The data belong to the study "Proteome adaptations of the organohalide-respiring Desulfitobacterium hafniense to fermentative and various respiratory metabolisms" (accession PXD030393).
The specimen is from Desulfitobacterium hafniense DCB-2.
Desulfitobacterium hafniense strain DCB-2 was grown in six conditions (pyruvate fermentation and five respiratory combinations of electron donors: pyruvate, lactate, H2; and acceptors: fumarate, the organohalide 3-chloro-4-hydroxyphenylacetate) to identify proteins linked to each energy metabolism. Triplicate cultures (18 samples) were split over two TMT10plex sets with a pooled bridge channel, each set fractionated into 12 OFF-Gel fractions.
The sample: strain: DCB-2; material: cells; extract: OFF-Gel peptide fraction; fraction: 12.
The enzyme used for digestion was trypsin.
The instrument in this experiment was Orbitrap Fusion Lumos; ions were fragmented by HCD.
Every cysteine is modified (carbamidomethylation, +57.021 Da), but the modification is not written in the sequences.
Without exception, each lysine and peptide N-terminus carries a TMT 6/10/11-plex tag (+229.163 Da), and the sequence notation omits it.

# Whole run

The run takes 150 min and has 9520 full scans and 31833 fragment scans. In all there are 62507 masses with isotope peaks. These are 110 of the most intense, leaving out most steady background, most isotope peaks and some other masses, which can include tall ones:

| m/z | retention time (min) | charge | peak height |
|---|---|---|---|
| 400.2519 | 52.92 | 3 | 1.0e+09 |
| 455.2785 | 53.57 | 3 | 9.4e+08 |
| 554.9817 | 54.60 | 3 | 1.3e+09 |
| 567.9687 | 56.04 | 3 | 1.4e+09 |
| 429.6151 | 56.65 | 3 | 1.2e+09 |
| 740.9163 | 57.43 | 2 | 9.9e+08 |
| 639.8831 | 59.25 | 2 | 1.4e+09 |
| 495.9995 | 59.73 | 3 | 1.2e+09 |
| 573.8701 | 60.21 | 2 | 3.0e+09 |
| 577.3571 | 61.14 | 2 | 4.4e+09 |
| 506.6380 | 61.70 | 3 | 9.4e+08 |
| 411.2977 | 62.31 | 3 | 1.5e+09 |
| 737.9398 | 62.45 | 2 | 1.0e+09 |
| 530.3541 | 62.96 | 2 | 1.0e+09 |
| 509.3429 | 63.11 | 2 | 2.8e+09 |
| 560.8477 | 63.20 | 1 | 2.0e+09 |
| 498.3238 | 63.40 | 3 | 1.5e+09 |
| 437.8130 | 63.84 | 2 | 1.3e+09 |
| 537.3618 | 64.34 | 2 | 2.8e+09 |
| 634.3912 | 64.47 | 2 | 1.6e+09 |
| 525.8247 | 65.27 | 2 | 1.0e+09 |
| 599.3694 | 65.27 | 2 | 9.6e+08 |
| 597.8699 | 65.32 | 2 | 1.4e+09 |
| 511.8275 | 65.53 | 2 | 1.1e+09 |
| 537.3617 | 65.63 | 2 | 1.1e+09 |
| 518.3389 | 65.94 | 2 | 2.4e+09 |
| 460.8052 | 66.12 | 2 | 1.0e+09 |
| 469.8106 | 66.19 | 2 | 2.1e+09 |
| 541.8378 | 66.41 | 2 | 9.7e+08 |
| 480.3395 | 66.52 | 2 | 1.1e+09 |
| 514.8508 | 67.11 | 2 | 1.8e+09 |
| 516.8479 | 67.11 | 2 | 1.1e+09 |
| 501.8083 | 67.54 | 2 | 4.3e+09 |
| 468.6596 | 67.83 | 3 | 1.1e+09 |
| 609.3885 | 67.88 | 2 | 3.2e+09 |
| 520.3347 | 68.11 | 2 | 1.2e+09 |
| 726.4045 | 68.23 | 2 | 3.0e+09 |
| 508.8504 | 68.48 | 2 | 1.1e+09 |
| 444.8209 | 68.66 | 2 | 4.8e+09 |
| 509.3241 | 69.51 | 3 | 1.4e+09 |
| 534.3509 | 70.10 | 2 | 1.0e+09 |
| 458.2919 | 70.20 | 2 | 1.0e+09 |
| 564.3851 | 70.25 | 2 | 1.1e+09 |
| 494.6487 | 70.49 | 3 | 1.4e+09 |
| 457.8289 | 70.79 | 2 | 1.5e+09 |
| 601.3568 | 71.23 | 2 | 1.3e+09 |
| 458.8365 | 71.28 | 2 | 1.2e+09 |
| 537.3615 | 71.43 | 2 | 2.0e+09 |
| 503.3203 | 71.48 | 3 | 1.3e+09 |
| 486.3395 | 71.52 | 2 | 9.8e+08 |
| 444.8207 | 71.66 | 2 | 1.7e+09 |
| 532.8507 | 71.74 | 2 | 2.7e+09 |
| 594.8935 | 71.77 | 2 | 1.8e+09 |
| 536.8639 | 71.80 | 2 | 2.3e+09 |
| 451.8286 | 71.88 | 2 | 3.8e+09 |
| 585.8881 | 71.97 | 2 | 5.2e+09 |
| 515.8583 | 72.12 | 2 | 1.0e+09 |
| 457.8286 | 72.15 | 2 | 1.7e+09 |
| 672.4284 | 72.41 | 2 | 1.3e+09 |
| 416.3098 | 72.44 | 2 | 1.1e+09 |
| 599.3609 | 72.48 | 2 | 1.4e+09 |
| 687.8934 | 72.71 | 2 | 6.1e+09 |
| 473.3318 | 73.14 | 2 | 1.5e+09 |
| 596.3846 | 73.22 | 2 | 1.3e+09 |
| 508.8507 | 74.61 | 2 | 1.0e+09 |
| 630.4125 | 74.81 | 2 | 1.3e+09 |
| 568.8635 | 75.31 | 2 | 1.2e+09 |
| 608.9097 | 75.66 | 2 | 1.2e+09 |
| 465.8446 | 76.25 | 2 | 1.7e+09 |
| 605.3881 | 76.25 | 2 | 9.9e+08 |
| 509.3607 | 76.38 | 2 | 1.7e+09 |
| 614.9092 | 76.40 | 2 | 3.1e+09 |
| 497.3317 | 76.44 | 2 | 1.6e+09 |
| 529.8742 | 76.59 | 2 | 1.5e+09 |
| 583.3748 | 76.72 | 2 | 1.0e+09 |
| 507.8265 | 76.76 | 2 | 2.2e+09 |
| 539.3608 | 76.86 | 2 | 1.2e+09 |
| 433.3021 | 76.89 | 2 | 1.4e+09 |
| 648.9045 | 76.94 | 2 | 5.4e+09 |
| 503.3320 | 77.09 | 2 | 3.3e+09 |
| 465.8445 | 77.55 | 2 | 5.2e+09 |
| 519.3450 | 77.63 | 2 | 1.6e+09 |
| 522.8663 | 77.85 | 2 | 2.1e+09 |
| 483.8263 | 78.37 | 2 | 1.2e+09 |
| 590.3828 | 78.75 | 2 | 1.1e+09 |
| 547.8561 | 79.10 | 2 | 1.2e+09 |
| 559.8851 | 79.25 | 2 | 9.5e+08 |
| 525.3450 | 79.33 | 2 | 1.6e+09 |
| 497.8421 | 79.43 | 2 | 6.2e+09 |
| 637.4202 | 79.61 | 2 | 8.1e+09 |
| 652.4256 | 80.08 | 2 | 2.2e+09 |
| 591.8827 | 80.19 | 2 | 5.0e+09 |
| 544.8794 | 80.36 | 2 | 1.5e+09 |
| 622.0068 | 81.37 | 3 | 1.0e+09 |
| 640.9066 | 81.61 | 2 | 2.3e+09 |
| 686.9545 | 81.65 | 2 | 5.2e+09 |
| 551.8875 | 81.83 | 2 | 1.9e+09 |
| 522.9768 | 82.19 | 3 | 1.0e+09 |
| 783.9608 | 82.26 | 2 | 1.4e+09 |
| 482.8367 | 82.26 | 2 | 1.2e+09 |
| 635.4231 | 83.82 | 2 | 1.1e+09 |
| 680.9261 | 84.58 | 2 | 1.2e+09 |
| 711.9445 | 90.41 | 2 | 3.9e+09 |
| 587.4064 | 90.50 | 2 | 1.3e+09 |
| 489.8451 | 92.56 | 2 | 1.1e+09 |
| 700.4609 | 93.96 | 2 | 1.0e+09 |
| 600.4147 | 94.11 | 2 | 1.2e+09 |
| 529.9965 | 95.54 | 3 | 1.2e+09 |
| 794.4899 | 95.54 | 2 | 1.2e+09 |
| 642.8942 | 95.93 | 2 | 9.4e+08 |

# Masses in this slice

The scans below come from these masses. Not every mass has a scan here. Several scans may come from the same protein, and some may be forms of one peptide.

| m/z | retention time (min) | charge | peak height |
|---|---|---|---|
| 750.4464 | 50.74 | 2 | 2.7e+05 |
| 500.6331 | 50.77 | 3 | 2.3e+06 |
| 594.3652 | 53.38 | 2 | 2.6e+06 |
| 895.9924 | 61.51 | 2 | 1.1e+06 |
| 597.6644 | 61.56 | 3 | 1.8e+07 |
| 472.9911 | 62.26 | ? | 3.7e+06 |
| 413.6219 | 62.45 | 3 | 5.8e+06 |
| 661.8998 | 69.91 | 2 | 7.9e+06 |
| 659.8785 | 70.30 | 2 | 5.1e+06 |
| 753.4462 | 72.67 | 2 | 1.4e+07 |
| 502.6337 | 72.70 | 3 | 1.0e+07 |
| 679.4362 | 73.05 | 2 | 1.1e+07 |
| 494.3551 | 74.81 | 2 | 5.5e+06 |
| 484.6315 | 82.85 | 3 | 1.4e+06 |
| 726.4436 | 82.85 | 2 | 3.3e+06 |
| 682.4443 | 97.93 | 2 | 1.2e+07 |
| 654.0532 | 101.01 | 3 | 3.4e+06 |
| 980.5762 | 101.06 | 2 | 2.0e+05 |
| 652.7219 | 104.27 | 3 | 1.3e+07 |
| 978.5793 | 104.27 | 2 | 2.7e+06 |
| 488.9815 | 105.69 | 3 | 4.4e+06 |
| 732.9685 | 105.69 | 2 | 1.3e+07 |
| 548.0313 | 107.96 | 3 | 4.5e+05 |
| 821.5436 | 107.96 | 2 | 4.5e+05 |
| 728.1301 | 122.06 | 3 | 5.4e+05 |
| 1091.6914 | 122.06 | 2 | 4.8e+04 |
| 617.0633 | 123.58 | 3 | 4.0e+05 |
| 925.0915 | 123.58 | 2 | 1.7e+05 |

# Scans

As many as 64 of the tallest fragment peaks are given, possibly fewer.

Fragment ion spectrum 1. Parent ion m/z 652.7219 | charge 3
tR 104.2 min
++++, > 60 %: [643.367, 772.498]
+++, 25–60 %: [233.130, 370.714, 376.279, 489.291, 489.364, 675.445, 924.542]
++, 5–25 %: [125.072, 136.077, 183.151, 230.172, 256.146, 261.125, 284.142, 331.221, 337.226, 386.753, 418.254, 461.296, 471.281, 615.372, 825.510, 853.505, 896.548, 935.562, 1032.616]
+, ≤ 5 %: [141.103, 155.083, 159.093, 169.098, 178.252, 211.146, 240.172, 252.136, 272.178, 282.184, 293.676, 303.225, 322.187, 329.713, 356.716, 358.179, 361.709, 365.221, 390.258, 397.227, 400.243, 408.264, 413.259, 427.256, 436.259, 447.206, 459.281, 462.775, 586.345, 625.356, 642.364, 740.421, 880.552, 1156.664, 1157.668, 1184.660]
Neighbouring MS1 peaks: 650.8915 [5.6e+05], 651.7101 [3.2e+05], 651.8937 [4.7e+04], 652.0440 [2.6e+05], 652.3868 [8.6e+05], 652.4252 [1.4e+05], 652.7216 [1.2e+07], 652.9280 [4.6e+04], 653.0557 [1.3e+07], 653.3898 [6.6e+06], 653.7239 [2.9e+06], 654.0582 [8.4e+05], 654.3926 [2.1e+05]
Candidate: TSAPGPIAPYPWIK, 99%
Assigned peaks: y1 = 376.279, y2 = 489.364, y3 = 675.445, y4 = 772.498, y4^2 = 386.753, y5 = 935.562, y6 = 1032.616, b1 = 331.221, b2 = 418.254, b3 = 489.291, b4 = 586.345, b5 = 643.367, b6 = 740.421, b7 = 853.505, b8 = 924.542, b10 = 1184.660, y3-NH3^2 = 329.713, b2-H2O = 400.243, b3-H2O = 471.281, b5-H2O = 625.356, a1 = 303.225, a2 = 390.258, a3 = 461.296, a5 = 615.372, a7 = 825.510, a8 = 896.548, a10 = 1156.664, internal AP-CO = 141.103, internal PG = 155.083, internal AP = 169.098, internal PI-CO = 183.151, internal PI = 211.146, internal PY-CO = 233.130, internal PGP = 252.136, internal PW-CO = 256.146, internal PY = 261.125, internal PIA = 282.184, internal PW = 284.142, internal PYP = 358.179, internal PGPI = 365.221, internal PWI = 397.227, internal PGPIA = 436.259, internal YPW = 447.206, imm Y = 136.077, imm W = 159.093, whole tag = 230.172, a10 iso1 = 1157.668

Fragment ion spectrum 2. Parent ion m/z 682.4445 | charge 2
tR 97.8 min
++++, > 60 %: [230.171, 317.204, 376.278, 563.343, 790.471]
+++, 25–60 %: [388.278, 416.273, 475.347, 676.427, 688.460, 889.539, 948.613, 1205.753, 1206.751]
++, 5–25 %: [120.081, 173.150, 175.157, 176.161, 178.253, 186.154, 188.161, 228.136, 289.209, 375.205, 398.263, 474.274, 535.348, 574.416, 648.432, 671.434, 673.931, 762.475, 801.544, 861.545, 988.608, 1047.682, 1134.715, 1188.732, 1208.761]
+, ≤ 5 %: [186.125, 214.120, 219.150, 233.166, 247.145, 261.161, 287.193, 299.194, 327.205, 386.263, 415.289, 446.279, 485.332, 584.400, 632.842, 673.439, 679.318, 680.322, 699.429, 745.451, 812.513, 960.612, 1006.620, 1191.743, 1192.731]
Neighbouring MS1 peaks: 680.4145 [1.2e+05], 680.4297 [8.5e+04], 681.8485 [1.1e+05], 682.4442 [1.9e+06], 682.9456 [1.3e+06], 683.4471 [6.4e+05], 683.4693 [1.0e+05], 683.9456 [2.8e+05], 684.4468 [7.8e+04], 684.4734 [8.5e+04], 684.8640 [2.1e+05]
Candidate: SVFLNVVK, 99%
Assigned peaks: y1 = 376.278, y2 = 475.347, y3 = 574.416, y4 = 688.460, y5 = 801.544, y6 = 948.613, y7 = 1047.682, b1 = 317.204, b2 = 416.273, b3 = 563.343, b4 = 676.427, b5 = 790.471, b6 = 889.539, b7 = 988.608, y4-NH3 = 671.434, b2-H2O = 398.263, a1 = 289.209, a2 = 388.278, a3 = 535.348, a4 = 648.432, a5 = 762.475, a6 = 861.545, a7 = 960.612, parent-H2O^2 = 673.439, parent-NH3^2 = 673.931, internal NV-CO = 186.125, internal NV = 214.120, internal VF-CO = 219.150, internal LN = 228.136, internal FL-CO = 233.166, internal VF = 247.145, internal FL = 261.161, internal LNV = 327.205, internal FLN = 375.205, internal VFLN = 474.274, imm F = 120.081, whole tag = 230.171

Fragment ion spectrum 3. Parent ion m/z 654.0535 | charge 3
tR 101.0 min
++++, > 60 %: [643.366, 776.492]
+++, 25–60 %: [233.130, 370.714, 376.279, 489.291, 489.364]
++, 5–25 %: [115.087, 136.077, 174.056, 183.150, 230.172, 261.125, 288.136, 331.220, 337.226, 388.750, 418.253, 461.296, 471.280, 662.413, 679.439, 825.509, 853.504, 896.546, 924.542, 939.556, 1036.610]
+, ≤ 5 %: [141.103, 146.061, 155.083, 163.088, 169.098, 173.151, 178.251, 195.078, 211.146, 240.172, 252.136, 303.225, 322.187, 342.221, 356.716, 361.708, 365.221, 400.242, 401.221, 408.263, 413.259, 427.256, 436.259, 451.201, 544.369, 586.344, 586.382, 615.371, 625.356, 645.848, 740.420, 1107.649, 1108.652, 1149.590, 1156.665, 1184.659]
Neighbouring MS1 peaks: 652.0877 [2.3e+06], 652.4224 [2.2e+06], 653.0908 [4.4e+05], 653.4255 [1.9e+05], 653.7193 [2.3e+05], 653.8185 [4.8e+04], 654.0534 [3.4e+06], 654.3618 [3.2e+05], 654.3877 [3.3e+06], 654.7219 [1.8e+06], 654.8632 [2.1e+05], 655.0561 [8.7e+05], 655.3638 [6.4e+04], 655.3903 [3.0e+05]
Compared with scan 1, the neutral mass is about 3.99 Da heavier. Recurring here: that scan's b4, b5, b6, b7, b8, b10, y1 and y2. Moved by the same mass, divided by the ion's charge: scan 1's y3 to 679.439, y4 to 776.492, y4^2 to 388.750, y5 to 939.556, y6 to 1036.610.
Candidate: TSAPGPIAPYPW[+3.9949]IK, 90%
Assigned peaks: y1 = 376.279, y2 = 489.364, y3 = 679.439, y4 = 776.492, y4^2 = 388.750, y5 = 939.556, y6 = 1036.610, y7 = 1107.649, b1 = 331.220, b2 = 418.253, b3 = 489.291, b4 = 586.344, b5 = 643.366, b6 = 740.420, b7 = 853.504, b8 = 924.542, b10 = 1184.659, y3-NH3 = 662.413, b2-H2O = 400.242, b3-H2O = 471.280, b5-H2O = 625.356, a1 = 303.225, a3 = 461.296, a5 = 615.371, a7 = 825.509, a8 = 896.546, a10 = 1156.665, internal AP-CO = 141.103, internal PG = 155.083, internal AP = 169.098, internal PI-CO = 183.150, internal PI = 211.146, internal PY-CO = 233.130, internal PGP = 252.136, internal PY = 261.125, internal PW[+3.9949] = 288.136, internal PGPI = 365.221, internal PW[+3.9949]I = 401.221, internal PGPIA = 436.259, internal YPW[+3.9949] = 451.201, imm Y = 136.077, whole tag = 230.172, y7 iso1 = 1108.652

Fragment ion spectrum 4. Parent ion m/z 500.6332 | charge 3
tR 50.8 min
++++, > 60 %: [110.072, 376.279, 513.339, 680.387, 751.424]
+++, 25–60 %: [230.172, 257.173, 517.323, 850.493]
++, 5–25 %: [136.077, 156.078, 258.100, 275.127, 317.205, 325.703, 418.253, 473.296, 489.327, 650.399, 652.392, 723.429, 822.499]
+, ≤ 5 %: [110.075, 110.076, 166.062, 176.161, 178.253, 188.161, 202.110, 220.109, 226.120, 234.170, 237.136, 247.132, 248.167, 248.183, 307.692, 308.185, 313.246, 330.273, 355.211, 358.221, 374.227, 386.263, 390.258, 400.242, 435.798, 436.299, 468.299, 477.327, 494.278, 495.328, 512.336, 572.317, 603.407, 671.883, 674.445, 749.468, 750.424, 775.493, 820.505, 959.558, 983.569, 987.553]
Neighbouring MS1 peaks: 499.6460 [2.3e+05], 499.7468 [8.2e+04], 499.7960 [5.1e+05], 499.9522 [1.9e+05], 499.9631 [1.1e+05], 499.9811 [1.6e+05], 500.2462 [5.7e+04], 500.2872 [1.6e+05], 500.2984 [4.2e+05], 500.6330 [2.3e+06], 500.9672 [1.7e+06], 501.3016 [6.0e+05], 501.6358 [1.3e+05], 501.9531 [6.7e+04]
Candidate: STVYAVHHK, 99%
Assigned peaks: y1 = 376.279, y2 = 513.339, y2^2 = 257.173, y3 = 650.399, y3^2 = 325.703, y4 = 749.468, y5 = 820.505, y6 = 983.569, b1 = 317.205, b2 = 418.253, b3 = 517.323, b4 = 680.387, b5 = 751.424, b6 = 850.493, b7 = 987.553, b7^2 = 494.278, y2-H2O = 495.328, b2-H2O = 400.242, a2 = 390.258, a3 = 489.327, a4 = 652.392, a5 = 723.429, a6 = 822.499, a7 = 959.558, internal VH = 237.136, internal HH-CO = 247.132, internal HH = 275.127, imm H = 110.072, imm Y = 136.077, whole tag = 230.172

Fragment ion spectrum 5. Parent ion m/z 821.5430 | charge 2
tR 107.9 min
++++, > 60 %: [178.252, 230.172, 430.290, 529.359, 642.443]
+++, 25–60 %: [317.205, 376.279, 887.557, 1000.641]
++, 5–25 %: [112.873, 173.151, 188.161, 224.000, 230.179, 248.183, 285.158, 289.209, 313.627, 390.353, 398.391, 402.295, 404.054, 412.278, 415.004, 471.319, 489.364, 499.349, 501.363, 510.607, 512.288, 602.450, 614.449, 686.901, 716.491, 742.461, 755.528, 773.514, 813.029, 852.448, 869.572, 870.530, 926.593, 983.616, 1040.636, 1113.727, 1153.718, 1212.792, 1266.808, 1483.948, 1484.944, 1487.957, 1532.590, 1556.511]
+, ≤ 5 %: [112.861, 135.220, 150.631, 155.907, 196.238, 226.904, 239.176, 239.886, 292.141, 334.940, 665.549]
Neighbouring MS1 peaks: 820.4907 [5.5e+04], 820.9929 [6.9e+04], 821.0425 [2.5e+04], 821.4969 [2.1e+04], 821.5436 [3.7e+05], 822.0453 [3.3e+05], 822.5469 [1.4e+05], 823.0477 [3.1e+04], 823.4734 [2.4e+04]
Candidate: SLVIINGNLLK, 99%
Assigned peaks: y1 = 376.279, y2 = 489.364, y3 = 602.450, y4 = 716.491, y5 = 773.514, y6 = 887.557, y7 = 1000.641, y8 = 1113.727, y9 = 1212.792, b1 = 317.205, b2 = 430.290, b3 = 529.359, b4 = 642.443, b5 = 755.528, b6 = 869.572, b7 = 926.593, b8 = 1040.636, b9 = 1153.718, b10 = 1266.808, y6-NH3 = 870.530, y7-NH3 = 983.616, b2-H2O = 412.278, a1 = 289.209, a2 = 402.295, a3 = 501.363, a4 = 614.449, parent-NH3^2 = 813.029, internal ING = 285.158, whole tag = 230.172

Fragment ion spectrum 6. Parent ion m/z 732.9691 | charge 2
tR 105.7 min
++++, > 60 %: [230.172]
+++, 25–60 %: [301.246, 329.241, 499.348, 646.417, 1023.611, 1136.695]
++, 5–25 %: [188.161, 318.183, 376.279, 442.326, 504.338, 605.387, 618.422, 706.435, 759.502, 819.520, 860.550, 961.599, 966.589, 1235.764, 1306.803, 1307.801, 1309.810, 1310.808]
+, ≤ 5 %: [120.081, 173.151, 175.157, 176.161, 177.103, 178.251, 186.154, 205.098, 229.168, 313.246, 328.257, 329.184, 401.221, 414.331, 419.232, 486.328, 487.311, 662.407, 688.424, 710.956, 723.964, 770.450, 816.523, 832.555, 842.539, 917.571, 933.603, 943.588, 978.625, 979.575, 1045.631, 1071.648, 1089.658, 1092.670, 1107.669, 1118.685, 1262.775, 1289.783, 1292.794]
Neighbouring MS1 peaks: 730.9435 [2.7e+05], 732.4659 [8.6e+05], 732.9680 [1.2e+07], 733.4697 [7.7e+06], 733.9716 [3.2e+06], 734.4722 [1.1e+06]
Candidate: VLGFLTTQK, 99%
Assigned peaks: y1 = 376.279, y2 = 504.338, y3 = 605.387, y4 = 706.435, y5 = 819.520, y6 = 966.589, y7 = 1023.611, y8 = 1136.695, b1 = 329.241, b2 = 442.326, b3 = 499.348, b4 = 646.417, b5 = 759.502, b6 = 860.550, b7 = 961.599, b8 = 1089.658, y2-H2O = 486.328, y2-NH3 = 487.311, y4-H2O = 688.424, y8-H2O = 1118.685, b6-H2O = 842.539, b7-H2O = 943.588, b8-H2O = 1071.648, a1 = 301.246, a2 = 414.331, a4 = 618.422, a6 = 832.555, a7 = 933.603, parent-H2O^2 = 723.964, internal GF-CO = 177.103, internal GF = 205.098, internal LGF = 318.183, internal GFLT = 419.232, imm F = 120.081, whole tag = 230.172

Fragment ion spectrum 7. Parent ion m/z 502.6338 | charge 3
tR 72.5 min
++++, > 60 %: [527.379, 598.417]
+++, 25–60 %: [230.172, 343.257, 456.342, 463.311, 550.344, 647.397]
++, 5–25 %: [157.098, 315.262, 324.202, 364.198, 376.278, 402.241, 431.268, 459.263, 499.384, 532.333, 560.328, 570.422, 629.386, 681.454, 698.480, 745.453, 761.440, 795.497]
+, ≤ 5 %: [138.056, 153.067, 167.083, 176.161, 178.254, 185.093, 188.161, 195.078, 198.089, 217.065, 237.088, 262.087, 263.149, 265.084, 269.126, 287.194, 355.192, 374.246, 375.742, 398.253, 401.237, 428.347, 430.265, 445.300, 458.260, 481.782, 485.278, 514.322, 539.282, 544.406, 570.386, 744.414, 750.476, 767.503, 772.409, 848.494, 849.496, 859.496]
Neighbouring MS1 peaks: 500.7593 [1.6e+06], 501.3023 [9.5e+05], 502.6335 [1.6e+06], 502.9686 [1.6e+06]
Candidate: ILAAM[+15.9949]NPSSK, 99%
Assigned peaks: y1 = 376.278, y2 = 463.311, y3 = 550.344, y4 = 647.397, y4^2 = 324.202, y5 = 761.440, b1 = 343.257, b2 = 456.342, b3 = 527.379, b4 = 598.417, b5 = 745.453, b6 = 859.496, y2-H2O = 445.300, y3-H2O = 532.333, y4-H2O = 629.386, y5-NH3 = 744.414, b5-CH4SO = 681.454, b6-CH4SO = 795.497, a1 = 315.262, a2 = 428.347, a3 = 499.384, a4 = 570.422, internal PS-CO = 157.098, internal PS-H2O = 167.083, internal PS = 185.093, internal M[+15.9949]N = 262.087, whole tag = 230.172

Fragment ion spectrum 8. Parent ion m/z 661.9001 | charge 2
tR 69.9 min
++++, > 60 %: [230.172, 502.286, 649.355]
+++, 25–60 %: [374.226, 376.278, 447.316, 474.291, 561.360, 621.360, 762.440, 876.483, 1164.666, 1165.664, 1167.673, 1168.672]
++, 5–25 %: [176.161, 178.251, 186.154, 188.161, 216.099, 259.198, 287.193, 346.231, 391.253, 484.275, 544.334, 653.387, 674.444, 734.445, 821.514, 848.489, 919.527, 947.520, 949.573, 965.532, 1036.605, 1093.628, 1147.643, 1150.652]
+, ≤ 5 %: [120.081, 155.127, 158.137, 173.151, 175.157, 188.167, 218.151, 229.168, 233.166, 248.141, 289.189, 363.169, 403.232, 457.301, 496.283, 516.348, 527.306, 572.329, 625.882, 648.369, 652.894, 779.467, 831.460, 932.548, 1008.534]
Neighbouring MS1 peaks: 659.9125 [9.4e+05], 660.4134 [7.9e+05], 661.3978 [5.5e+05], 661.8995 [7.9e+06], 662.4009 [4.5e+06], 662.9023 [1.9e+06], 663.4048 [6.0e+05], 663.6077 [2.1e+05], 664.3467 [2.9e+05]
Candidate: GSQFINAK, 99%
Assigned peaks: y1 = 376.278, y2 = 447.316, y3 = 561.360, y4 = 674.444, y5 = 821.514, y6 = 949.573, y7 = 1036.605, b1 = 287.193, b2 = 374.226, b3 = 502.286, b4 = 649.355, b5 = 762.440, b6 = 876.483, b7 = 947.520, y3-NH3 = 544.334, y6-NH3 = 932.548, b3-H2O = 484.275, a1 = 259.198, a2 = 346.231, a3 = 474.291, a4 = 621.360, a5 = 734.445, a6 = 848.489, a7 = 919.527, parent-H2O^2 = 652.894, parent-NH3^2 = 653.387, internal SQ = 216.099, internal SQF = 363.169, imm F = 120.081, whole tag = 230.172

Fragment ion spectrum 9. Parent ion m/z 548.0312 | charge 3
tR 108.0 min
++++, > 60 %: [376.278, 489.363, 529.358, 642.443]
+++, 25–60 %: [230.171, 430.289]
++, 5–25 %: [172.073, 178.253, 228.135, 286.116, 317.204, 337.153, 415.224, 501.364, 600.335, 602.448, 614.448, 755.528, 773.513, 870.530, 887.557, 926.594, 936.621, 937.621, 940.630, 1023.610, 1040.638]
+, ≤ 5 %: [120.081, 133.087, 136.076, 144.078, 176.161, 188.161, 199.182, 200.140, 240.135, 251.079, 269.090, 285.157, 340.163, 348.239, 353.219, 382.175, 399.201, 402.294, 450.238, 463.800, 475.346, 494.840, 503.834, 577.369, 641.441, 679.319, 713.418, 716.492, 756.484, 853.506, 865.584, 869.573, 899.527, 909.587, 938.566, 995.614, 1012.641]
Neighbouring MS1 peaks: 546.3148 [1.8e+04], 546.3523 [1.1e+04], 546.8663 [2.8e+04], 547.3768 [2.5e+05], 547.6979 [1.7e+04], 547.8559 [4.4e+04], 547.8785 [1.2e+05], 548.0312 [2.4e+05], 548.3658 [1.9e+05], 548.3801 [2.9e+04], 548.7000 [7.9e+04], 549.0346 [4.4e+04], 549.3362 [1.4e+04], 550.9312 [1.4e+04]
The same neutral mass as scan 5, at another charge and at about the same time. Shared peaks include scan 5's b7, b8, y1, y2, y3, y4, y5 and y6.
Candidate: SLVIINGNLLK, 99%
Assigned peaks: y1 = 376.278, y2 = 489.363, y3 = 602.448, y4 = 716.492, y5 = 773.513, y6 = 887.557, b1 = 317.204, b2 = 430.289, b3 = 529.358, b4 = 642.443, b5 = 755.528, b6 = 869.573, b7 = 926.594, b8 = 1040.638, y5-NH3 = 756.484, y6-NH3 = 870.530, b8-NH3 = 1023.610, a2 = 402.294, a3 = 501.364, a4 = 614.448, a8 = 1012.641, internal NG-CO = 144.078, internal NG = 172.073, internal IN-CO = 200.140, internal IN = 228.135, internal ING = 285.157, internal NGN = 286.116, internal INGN = 399.201, whole tag = 230.171

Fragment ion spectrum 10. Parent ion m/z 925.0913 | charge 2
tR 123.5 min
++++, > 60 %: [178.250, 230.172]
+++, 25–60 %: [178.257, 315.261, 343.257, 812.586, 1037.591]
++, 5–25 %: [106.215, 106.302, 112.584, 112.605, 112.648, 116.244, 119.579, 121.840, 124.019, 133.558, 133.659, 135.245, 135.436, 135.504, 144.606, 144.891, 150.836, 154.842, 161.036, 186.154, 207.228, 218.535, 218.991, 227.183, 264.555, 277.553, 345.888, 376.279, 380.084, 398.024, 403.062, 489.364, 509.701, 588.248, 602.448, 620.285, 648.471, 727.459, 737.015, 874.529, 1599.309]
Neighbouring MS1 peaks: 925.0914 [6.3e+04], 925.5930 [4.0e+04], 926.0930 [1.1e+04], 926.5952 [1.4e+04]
Candidate: LPSVTFYPIILK, 99%
Assigned peaks: y1 = 376.279, y2 = 489.364, y3 = 602.448, y5 = 812.586, b1 = 343.257, b5 = 727.459, b6 = 874.529, b7 = 1037.591, a1 = 315.261, whole tag = 230.172

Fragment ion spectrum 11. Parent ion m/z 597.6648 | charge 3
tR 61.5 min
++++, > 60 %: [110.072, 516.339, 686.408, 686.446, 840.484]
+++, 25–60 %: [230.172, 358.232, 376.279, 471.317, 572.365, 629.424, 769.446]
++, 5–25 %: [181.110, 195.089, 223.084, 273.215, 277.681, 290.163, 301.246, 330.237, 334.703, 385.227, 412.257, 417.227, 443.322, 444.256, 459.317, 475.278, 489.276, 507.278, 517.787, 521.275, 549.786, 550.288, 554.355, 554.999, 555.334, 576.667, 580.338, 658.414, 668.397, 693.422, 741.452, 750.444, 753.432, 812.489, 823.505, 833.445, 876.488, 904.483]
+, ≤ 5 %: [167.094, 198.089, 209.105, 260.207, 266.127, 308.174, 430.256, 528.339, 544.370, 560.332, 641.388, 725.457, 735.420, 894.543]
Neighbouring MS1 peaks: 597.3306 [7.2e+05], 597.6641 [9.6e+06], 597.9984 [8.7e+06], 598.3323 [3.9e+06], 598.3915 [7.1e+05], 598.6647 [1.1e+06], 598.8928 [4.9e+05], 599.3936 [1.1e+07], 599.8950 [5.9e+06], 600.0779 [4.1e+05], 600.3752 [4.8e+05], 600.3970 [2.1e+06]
Candidate: QLTNM[+15.9949]AHGLGM[+15.9949]K, 99%
Assigned peaks: y1 = 376.279, y3 = 580.338, y4 = 693.422, y5 = 750.444, y6^2 = 444.256, b1 = 358.232, b2 = 471.317, b3 = 572.365, b4 = 686.408, b5 = 833.445, b6 = 904.483, b7^2 = 521.275, b8^2 = 549.786, y2-CH4SO = 459.317, y3-CH4SO = 516.339, y4-CH4SO = 629.424, y5-CH4SO = 686.446, y6-CH4SO = 823.505, y6-CH4SO^2 = 412.257, y7-CH4SO = 894.543, b3-H2O = 554.355, b3-NH3 = 555.334, b4-H2O = 668.397, b5-CH4SO = 769.446, b6-CH4SO = 840.484, a1 = 330.237, a2 = 443.322, a3 = 544.370, a4 = 658.414, a6 = 876.488, internal AHG = 266.127, internal HGL = 308.174, imm H = 110.072, whole tag = 230.172, b8^2 iso1 = 550.288

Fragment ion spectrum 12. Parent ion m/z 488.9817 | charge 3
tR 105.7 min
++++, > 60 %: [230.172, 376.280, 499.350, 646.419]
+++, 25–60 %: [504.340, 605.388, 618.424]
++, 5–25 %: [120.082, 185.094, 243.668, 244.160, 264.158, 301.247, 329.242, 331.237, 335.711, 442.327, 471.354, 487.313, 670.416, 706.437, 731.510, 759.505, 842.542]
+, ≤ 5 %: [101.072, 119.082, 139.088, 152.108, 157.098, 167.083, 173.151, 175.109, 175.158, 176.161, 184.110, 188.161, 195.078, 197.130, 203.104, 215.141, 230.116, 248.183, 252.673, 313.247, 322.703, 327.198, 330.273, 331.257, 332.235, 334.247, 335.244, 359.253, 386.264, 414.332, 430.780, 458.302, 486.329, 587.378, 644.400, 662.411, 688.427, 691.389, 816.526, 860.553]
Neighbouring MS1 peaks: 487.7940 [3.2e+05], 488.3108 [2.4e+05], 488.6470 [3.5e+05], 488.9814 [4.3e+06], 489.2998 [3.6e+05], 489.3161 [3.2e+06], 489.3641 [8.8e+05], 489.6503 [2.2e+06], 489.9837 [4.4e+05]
The same neutral mass as scan 6, in a different charge state and at about the same time. The peaks in common include scan 6's b3, b4, b5, b6, y1, y2, y3 and y4.
Candidate: VLGFLTTQK, 99%
Assigned peaks: y1 = 376.280, y2 = 504.340, y2^2 = 252.673, y3 = 605.388, y4 = 706.437, b1 = 329.242, b2 = 442.327, b3 = 499.350, b4 = 646.419, b5 = 759.505, b6 = 860.553, y1-NH3 = 359.253, y2-H2O = 486.329, y2-NH3 = 487.313, y2-NH3^2 = 244.160, y3-H2O = 587.378, y4-H2O = 688.427, b6-H2O = 842.542, a1 = 301.247, a2 = 414.332, a3 = 471.354, a4 = 618.424, a5 = 731.510, internal TT-CO = 175.109, internal TT-H2O = 185.094, internal LT-H2O = 197.130, internal TT = 203.104, internal LT = 215.141, internal TQ = 230.116, imm Q = 101.072, imm F = 120.082, whole tag = 230.172

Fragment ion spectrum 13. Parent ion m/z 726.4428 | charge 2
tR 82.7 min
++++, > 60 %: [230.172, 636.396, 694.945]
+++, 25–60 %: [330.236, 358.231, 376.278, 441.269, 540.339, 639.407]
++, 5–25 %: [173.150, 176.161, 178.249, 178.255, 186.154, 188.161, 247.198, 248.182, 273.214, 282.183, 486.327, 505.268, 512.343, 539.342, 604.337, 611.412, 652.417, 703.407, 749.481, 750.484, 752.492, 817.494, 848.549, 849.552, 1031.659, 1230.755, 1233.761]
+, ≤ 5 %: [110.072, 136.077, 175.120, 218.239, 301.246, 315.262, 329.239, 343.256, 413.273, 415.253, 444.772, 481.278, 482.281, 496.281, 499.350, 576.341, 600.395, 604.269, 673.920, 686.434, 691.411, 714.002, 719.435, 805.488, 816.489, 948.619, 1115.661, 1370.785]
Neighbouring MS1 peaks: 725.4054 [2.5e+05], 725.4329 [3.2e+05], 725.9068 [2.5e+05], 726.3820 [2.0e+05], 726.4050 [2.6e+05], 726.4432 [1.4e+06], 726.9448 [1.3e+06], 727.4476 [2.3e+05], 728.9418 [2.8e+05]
Candidate: QM[+15.9949]VVLPYK, 99%
Assigned peaks: y1 = 376.278, y2 = 539.342, y3 = 636.396, y4 = 749.481, y5 = 848.549, b1 = 358.231, b2 = 505.268, b3 = 604.337, b4 = 703.407, b5 = 816.489, b2-CH4SO = 441.269, b3-CH4SO = 540.339, b4-CH4SO = 639.407, b5-CH4SO = 752.492, a1 = 330.236, a3 = 576.341, imm Y = 136.077, whole tag = 230.172

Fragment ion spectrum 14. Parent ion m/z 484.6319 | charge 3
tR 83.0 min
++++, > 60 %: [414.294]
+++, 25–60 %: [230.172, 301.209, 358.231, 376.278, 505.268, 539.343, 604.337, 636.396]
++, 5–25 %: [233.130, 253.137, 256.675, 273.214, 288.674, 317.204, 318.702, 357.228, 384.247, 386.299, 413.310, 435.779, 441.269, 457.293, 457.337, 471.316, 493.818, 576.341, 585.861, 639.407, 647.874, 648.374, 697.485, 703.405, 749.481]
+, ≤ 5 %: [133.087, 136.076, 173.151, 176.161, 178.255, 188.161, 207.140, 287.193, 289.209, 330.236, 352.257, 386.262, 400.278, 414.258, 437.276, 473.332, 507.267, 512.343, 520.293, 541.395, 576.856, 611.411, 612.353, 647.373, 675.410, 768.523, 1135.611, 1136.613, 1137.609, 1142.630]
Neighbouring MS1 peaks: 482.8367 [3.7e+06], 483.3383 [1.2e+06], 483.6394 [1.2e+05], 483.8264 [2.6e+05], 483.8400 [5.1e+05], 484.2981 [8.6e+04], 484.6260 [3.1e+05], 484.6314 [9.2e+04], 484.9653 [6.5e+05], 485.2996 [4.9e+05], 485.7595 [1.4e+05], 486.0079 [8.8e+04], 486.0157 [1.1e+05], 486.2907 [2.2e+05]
The same neutral mass as scan 13, in a different charge state and at about the same time. Recurring here: scan 13's b1, b2, b3, b4, y1, y2, y3 and y4.
Candidate: QM[+15.9949]VVLPYK, 99%
Assigned peaks: y1 = 376.278, y2 = 539.343, y3 = 636.396, y3^2 = 318.702, y4 = 749.481, b1 = 358.231, b2 = 505.268, b3 = 604.337, b4 = 703.405, b2-CH4SO = 441.269, b4-CH4SO = 639.407, a1 = 330.236, a3 = 576.341, a4 = 675.410, imm Y = 136.076, whole tag = 230.172

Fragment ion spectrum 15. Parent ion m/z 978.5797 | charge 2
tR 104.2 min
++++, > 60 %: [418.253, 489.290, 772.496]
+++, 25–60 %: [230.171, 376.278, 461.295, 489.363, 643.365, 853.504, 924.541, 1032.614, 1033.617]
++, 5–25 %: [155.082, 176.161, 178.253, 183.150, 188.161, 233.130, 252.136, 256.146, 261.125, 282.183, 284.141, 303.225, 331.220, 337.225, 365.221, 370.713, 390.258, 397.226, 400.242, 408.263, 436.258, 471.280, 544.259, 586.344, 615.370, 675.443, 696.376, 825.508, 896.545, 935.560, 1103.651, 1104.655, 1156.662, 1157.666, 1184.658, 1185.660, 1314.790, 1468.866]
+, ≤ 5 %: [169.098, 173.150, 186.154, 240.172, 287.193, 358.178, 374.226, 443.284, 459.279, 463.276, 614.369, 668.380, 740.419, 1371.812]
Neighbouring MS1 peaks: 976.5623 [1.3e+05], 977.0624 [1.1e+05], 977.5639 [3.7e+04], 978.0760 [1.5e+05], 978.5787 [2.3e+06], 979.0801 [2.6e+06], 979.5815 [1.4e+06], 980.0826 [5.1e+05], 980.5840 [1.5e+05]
The same neutral mass as scan 1, at another charge and at about the same time. Recurring here: scan 1's b8, b10, y1, y2, y3, y4, y5 and y6.
Candidate: TSAPGPIAPYPWIK, 99%
Assigned peaks: y1 = 376.278, y2 = 489.363, y3 = 675.443, y4 = 772.496, y5 = 935.560, y6 = 1032.614, y7 = 1103.651, b1 = 331.220, b2 = 418.253, b3 = 489.290, b4 = 586.344, b5 = 643.365, b6 = 740.419, b7 = 853.504, b8 = 924.541, b10 = 1184.658, b2-H2O = 400.242, b3-H2O = 471.280, a1 = 303.225, a2 = 390.258, a3 = 461.295, a5 = 615.370, a7 = 825.508, a8 = 896.545, a10 = 1156.662, internal PG = 155.082, internal AP = 169.098, internal PY-CO = 233.130, internal PGP = 252.136, internal PW-CO = 256.146, internal PY = 261.125, internal PIA = 282.183, internal PW = 284.141, internal PYP = 358.178, internal PGPI = 365.221, internal PWI = 397.226, internal PGPIA = 436.258, internal PYPW = 544.259, whole tag = 230.171, y6 iso1 = 1033.617, a10 iso1 = 1157.666

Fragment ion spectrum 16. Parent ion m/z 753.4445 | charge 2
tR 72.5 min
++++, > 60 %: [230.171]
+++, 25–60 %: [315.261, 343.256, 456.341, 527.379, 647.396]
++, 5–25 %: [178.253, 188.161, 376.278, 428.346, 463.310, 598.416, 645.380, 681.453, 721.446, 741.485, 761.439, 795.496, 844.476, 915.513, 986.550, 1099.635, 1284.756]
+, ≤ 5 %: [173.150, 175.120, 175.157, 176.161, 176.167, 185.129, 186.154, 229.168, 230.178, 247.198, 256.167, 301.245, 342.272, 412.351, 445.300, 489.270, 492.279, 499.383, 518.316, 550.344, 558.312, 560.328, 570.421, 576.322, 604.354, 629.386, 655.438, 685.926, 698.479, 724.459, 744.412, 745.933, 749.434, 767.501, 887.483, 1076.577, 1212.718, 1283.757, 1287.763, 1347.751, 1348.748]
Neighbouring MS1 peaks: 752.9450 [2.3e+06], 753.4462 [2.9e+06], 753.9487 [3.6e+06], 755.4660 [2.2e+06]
Same neutral mass as scan 7, in a different charge state and at about the same time. Recurring here: that scan's b2, b3, b4, y1, y2, y3, y4 and y5.
Candidate: ILAAM[+15.9949]NPSSK, 99%
Assigned peaks: y1 = 376.278, y2 = 463.310, y3 = 550.344, y4 = 647.396, y5 = 761.439, b1 = 343.256, b2 = 456.341, b3 = 527.379, b4 = 598.416, y2-H2O = 445.300, y4-H2O = 629.386, y5-NH3 = 744.412, y6-CH4SO = 844.476, y7-CH4SO = 915.513, y8-CH4SO = 986.550, y9-CH4SO = 1099.635, b5-CH4SO = 681.453, b6-CH4SO = 795.496, a1 = 315.261, a2 = 428.346, a3 = 499.383, a4 = 570.421, parent-CH4SO^2 = 721.446, internal LA = 185.129, internal LAA = 256.167, whole tag = 230.171

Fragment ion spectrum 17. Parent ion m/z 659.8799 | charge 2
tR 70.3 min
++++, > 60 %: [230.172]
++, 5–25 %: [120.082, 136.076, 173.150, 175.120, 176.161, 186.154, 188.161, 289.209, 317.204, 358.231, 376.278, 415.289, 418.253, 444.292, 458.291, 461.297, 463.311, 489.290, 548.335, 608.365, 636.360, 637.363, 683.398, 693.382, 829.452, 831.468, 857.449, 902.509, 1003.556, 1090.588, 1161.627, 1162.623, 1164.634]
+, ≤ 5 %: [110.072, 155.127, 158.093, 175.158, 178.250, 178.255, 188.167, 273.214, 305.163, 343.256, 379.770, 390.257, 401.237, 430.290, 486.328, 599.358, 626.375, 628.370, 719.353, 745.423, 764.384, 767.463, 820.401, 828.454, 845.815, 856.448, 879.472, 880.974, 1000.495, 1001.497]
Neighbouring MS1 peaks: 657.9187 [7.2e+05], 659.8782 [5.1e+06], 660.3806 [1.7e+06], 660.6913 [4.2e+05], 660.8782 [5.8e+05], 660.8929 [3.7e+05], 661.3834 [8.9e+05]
Candidate: STAFGYSK, 99%
Assigned peaks: y1 = 376.278, y2 = 463.311, y3 = 626.375, y4 = 683.398, b1 = 317.204, b2 = 418.253, b3 = 489.290, b4 = 636.360, b5 = 693.382, b6 = 856.448, y3-H2O = 608.365, a1 = 289.209, a2 = 390.257, a3 = 461.297, a6 = 828.454, imm F = 120.082, imm Y = 136.076, whole tag = 230.172

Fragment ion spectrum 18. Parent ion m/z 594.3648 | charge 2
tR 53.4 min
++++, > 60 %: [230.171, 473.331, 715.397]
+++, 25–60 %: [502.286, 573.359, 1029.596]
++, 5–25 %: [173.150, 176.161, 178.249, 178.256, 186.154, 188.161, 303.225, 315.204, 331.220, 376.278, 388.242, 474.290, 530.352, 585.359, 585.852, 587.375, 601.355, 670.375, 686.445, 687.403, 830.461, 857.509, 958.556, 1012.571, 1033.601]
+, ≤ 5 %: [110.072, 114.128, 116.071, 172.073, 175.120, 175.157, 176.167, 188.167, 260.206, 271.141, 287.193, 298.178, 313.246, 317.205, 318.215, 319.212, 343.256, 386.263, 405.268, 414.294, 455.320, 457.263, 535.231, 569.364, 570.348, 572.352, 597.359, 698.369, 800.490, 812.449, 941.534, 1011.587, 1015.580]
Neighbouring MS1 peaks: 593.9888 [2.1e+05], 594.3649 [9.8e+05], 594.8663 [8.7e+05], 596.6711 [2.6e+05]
Candidate: TGNVNPK, 99%
Assigned peaks: y1 = 376.278, y2 = 473.331, y3 = 587.375, y4 = 686.445, y5 = 800.490, y6 = 857.509, b1 = 331.220, b2 = 388.242, b3 = 502.286, b4 = 601.355, b5 = 715.397, b6 = 812.449, y2-H2O = 455.320, y3-H2O = 569.364, y3-NH3 = 570.348, b5-NH3 = 698.369, a1 = 303.225, a3 = 474.290, a4 = 573.359, a5 = 687.403, parent-H2O^2 = 585.359, parent-NH3^2 = 585.852, internal GN = 172.073, internal GNV = 271.141, whole tag = 230.171

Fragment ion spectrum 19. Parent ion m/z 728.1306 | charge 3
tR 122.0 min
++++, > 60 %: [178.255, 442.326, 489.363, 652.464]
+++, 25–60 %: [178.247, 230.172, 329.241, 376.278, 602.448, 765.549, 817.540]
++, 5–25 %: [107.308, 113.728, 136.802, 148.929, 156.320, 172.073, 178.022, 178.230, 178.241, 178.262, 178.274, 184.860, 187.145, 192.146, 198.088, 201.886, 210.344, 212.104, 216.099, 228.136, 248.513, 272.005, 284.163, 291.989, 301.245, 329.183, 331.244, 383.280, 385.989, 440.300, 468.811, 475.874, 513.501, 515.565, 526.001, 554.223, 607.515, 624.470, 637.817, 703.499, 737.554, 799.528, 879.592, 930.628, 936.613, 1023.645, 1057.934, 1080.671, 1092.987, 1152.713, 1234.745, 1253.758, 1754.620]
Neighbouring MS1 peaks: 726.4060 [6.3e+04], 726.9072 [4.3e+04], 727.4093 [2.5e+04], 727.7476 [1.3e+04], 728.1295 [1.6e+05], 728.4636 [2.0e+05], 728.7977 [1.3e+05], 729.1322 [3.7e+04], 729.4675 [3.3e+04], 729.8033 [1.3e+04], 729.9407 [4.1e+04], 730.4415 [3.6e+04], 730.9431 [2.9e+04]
Candidate: VLPLINGSGATLNTLLK, 99%
Assigned peaks: y1 = 376.278, y2 = 489.363, y3 = 602.448, y4 = 703.499, y5 = 817.540, y6 = 930.628, b1 = 329.241, b2 = 442.326, b4 = 652.464, b5 = 765.549, b6 = 879.592, b7 = 936.613, b8 = 1023.645, b9 = 1080.671, y5-H2O = 799.528, b11-H2O = 1234.745, a1 = 301.245, a4 = 624.470, a5 = 737.554, internal NG = 172.073, internal NT-H2O = 198.088, internal NT = 216.099, internal IN = 228.136, internal TLN = 329.183, whole tag = 230.172

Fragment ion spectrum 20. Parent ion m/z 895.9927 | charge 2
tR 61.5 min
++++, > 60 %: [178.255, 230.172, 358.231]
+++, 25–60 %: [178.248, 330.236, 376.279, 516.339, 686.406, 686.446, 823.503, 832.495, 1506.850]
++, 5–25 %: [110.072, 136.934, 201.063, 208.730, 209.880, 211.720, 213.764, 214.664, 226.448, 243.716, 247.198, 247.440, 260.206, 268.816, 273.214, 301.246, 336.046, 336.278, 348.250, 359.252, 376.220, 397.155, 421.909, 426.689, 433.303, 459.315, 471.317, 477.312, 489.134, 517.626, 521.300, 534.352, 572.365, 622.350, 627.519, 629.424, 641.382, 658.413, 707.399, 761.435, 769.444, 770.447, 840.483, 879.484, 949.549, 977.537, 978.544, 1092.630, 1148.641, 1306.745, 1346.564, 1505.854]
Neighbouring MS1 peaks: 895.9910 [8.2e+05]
The same neutral mass as scan 11, at another charge and at about the same time. Recurring here: scan 11's b1, b2, b3, b4 and y1.
Candidate: QLTNM[+15.9949]AHGLGM[+15.9949]K, 90%
Assigned peaks: y1 = 376.279, b1 = 358.231, b2 = 471.317, b3 = 572.365, b4 = 686.406, y1-NH3 = 359.252, y2-CH4SO = 459.315, y3-CH4SO = 516.339, y4-CH4SO = 629.424, y5-CH4SO = 686.446, y6-CH4SO = 823.503, b5-CH4SO = 769.444, b6-CH4SO = 840.483, a1 = 330.236, a4 = 658.413, imm H = 110.072, whole tag = 230.172

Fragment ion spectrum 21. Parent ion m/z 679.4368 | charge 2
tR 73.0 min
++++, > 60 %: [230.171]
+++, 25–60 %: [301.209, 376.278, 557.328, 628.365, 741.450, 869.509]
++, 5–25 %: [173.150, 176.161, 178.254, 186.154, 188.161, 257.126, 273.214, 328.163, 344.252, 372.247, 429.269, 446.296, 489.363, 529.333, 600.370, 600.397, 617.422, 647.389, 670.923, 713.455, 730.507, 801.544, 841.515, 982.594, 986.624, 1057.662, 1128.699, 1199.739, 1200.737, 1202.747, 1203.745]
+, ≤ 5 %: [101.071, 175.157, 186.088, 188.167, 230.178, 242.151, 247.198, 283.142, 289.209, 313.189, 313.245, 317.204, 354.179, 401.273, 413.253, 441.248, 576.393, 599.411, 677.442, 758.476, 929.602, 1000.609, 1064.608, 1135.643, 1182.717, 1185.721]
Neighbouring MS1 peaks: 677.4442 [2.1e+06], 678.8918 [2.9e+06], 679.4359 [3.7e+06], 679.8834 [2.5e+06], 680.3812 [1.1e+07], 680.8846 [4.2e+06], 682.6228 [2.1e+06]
Candidate: AAGQAIQLK, 99%
Assigned peaks: y1 = 376.278, y2 = 489.363, y3 = 617.422, y4 = 730.507, y5 = 801.544, y5^2 = 401.273, y6 = 929.602, y7 = 986.624, y8 = 1057.662, y8^2 = 529.333, b1 = 301.209, b2 = 372.247, b3 = 429.269, b4 = 557.328, b5 = 628.365, b6 = 741.450, b7 = 869.509, b8 = 982.594, y3-H2O = 599.411, y3-NH3 = 600.397, a1 = 273.214, a2 = 344.252, a5 = 600.370, a6 = 713.455, a7 = 841.515, parent-NH3^2 = 670.923, internal GQ = 186.088, internal IQ = 242.151, internal AGQ = 257.126, internal QAI = 313.189, internal AGQA = 328.163, internal QAIQ = 441.248, imm Q = 101.071, whole tag = 230.171

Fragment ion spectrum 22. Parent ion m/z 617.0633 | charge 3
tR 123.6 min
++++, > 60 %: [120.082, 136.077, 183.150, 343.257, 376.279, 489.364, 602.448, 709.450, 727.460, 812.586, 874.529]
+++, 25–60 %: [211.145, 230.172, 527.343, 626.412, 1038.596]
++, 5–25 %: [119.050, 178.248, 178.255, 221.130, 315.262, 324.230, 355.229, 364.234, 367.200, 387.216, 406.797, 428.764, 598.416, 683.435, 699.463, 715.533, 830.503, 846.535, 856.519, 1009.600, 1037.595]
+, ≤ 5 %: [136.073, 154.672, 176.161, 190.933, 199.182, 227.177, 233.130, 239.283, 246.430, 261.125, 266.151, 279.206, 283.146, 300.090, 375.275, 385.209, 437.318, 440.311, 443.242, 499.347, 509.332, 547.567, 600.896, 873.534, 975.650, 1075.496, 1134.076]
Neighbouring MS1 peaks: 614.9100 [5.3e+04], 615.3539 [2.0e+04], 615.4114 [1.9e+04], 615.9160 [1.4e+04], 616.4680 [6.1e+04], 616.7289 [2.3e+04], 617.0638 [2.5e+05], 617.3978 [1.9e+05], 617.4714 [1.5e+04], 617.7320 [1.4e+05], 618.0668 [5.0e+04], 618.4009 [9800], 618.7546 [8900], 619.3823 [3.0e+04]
The same neutral mass as scan 10, in a different charge state and at about the same time. Shared peaks include scan 10's b1, b5, b6, b7, y1, y2, y3 and y5.
Candidate: LPSVTFYPIILK, 99%
Assigned peaks: y1 = 376.279, y2 = 489.364, y3 = 602.448, y4 = 715.533, y5 = 812.586, y5^2 = 406.797, y6 = 975.650, b1 = 343.257, b2 = 440.311, b3 = 527.343, b4 = 626.412, b5 = 727.460, b6 = 874.529, b7 = 1037.595, b3-H2O = 509.332, b5-H2O = 709.450, b6-H2O = 856.519, a1 = 315.262, a3 = 499.347, a4 = 598.416, a5 = 699.463, a6 = 846.535, a7 = 1009.600, internal PI-CO = 183.150, internal II-CO = 199.182, internal PI = 211.145, internal II = 227.177, internal YP-CO = 233.130, internal YP = 261.125, internal PII = 324.230, internal PSVT = 385.209, internal PIIL = 437.318, imm F = 120.082, imm Y = 136.077, whole tag = 230.172, b7 iso1 = 1038.596

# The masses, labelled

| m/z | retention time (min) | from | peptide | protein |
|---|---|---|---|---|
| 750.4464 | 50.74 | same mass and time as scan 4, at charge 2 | STVYAVHHK | AAA ATPase (B8FRU1) |
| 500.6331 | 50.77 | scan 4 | STVYAVHHK | AAA ATPase (B8FRU1) |
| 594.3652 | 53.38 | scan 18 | TGNVNPK | Glycoside hydrolase family 18 (B8FWJ2) |
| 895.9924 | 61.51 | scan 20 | QLTNM[+15.9949]AHGLGM[+15.9949]K | Glycoside hydrolase family 18 (B8FWJ2) |
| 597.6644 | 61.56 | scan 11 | QLTNM[+15.9949]AHGLGM[+15.9949]K | Glycoside hydrolase family 18 (B8FWJ2) |
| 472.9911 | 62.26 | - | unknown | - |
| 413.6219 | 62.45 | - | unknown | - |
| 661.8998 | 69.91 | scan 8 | GSQFINAK | Pentapeptide repeat protein (B8FXQ2) |
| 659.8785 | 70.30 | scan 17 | STAFGYSK | Glycoside hydrolase family 18 (B8FWJ2) |
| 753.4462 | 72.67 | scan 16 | ILAAM[+15.9949]NPSSK | AAA ATPase (B8FRU1) |
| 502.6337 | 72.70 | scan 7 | ILAAM[+15.9949]NPSSK | AAA ATPase (B8FRU1) |
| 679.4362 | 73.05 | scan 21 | AAGQAIQLK | pgi |
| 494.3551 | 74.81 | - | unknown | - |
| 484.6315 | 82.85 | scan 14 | QM[+15.9949]VVLPYK | pgi |
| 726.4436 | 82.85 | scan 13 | QM[+15.9949]VVLPYK | pgi |
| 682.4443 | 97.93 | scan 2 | SVFLNVVK | AAA ATPase (B8FRU1) |
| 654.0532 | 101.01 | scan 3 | TSAPGPIAPYPW[+3.9949]IK | Glycoside hydrolase family 18 (B8FWJ2) |
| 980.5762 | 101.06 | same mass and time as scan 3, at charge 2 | TSAPGPIAPYPW[+3.9949]IK | Glycoside hydrolase family 18 (B8FWJ2) |
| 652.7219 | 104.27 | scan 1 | TSAPGPIAPYPWIK | Glycoside hydrolase family 18 (B8FWJ2) |
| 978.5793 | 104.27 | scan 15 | TSAPGPIAPYPWIK | Glycoside hydrolase family 18 (B8FWJ2) |
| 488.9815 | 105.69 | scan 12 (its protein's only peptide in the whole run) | VLGFLTTQK | Riboflavin biosynthesis protein (B8FR02) (rests on one peptide) |
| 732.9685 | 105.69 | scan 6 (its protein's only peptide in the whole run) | VLGFLTTQK | Riboflavin biosynthesis protein (B8FR02) (rests on one peptide) |
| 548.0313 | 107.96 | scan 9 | SLVIINGNLLK | AAA ATPase (B8FRU1) |
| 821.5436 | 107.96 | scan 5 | SLVIINGNLLK | AAA ATPase (B8FRU1) |
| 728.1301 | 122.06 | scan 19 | VLPLINGSGATLNTLLK | Glycoside hydrolase family 18 (B8FWJ2) |
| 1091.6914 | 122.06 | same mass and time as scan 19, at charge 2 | VLPLINGSGATLNTLLK | Glycoside hydrolase family 18 (B8FWJ2) |
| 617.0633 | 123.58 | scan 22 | LPSVTFYPIILK | Pentapeptide repeat protein (B8FXQ2) |
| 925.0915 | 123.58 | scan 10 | LPSVTFYPIILK | Pentapeptide repeat protein (B8FXQ2) |

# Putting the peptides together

- Scans 1, 3, 11, 15, 17, 18, 19 and 20: 5 peptides of Glycoside hydrolase family 18 (Dhaf_4489, B8FWJ2). These scans cover residues 337-343, 403-431, 538-551 and 593-600 of its 688 residues.
- Scans 2, 4, 5, 7, 9 and 16: 4 peptides of AAA ATPase (Dhaf_2042, B8FRU1). These scans cover residues 44-54, 98-106, 158-167 and 258-265 of its 396 residues.
- Scans 8, 10 and 22: 2 peptides of Pentapeptide repeat protein (Dhaf_4656, B8FXQ2). These scans cover residues 134-141 and 298-309 of its 357 residues.
- Scans 13, 14 and 21: 2 peptides of Glucose-6-phosphate isomerase (pgi, B8G1G1). These scans cover residues 299-306 and 457-465 of its 533 residues.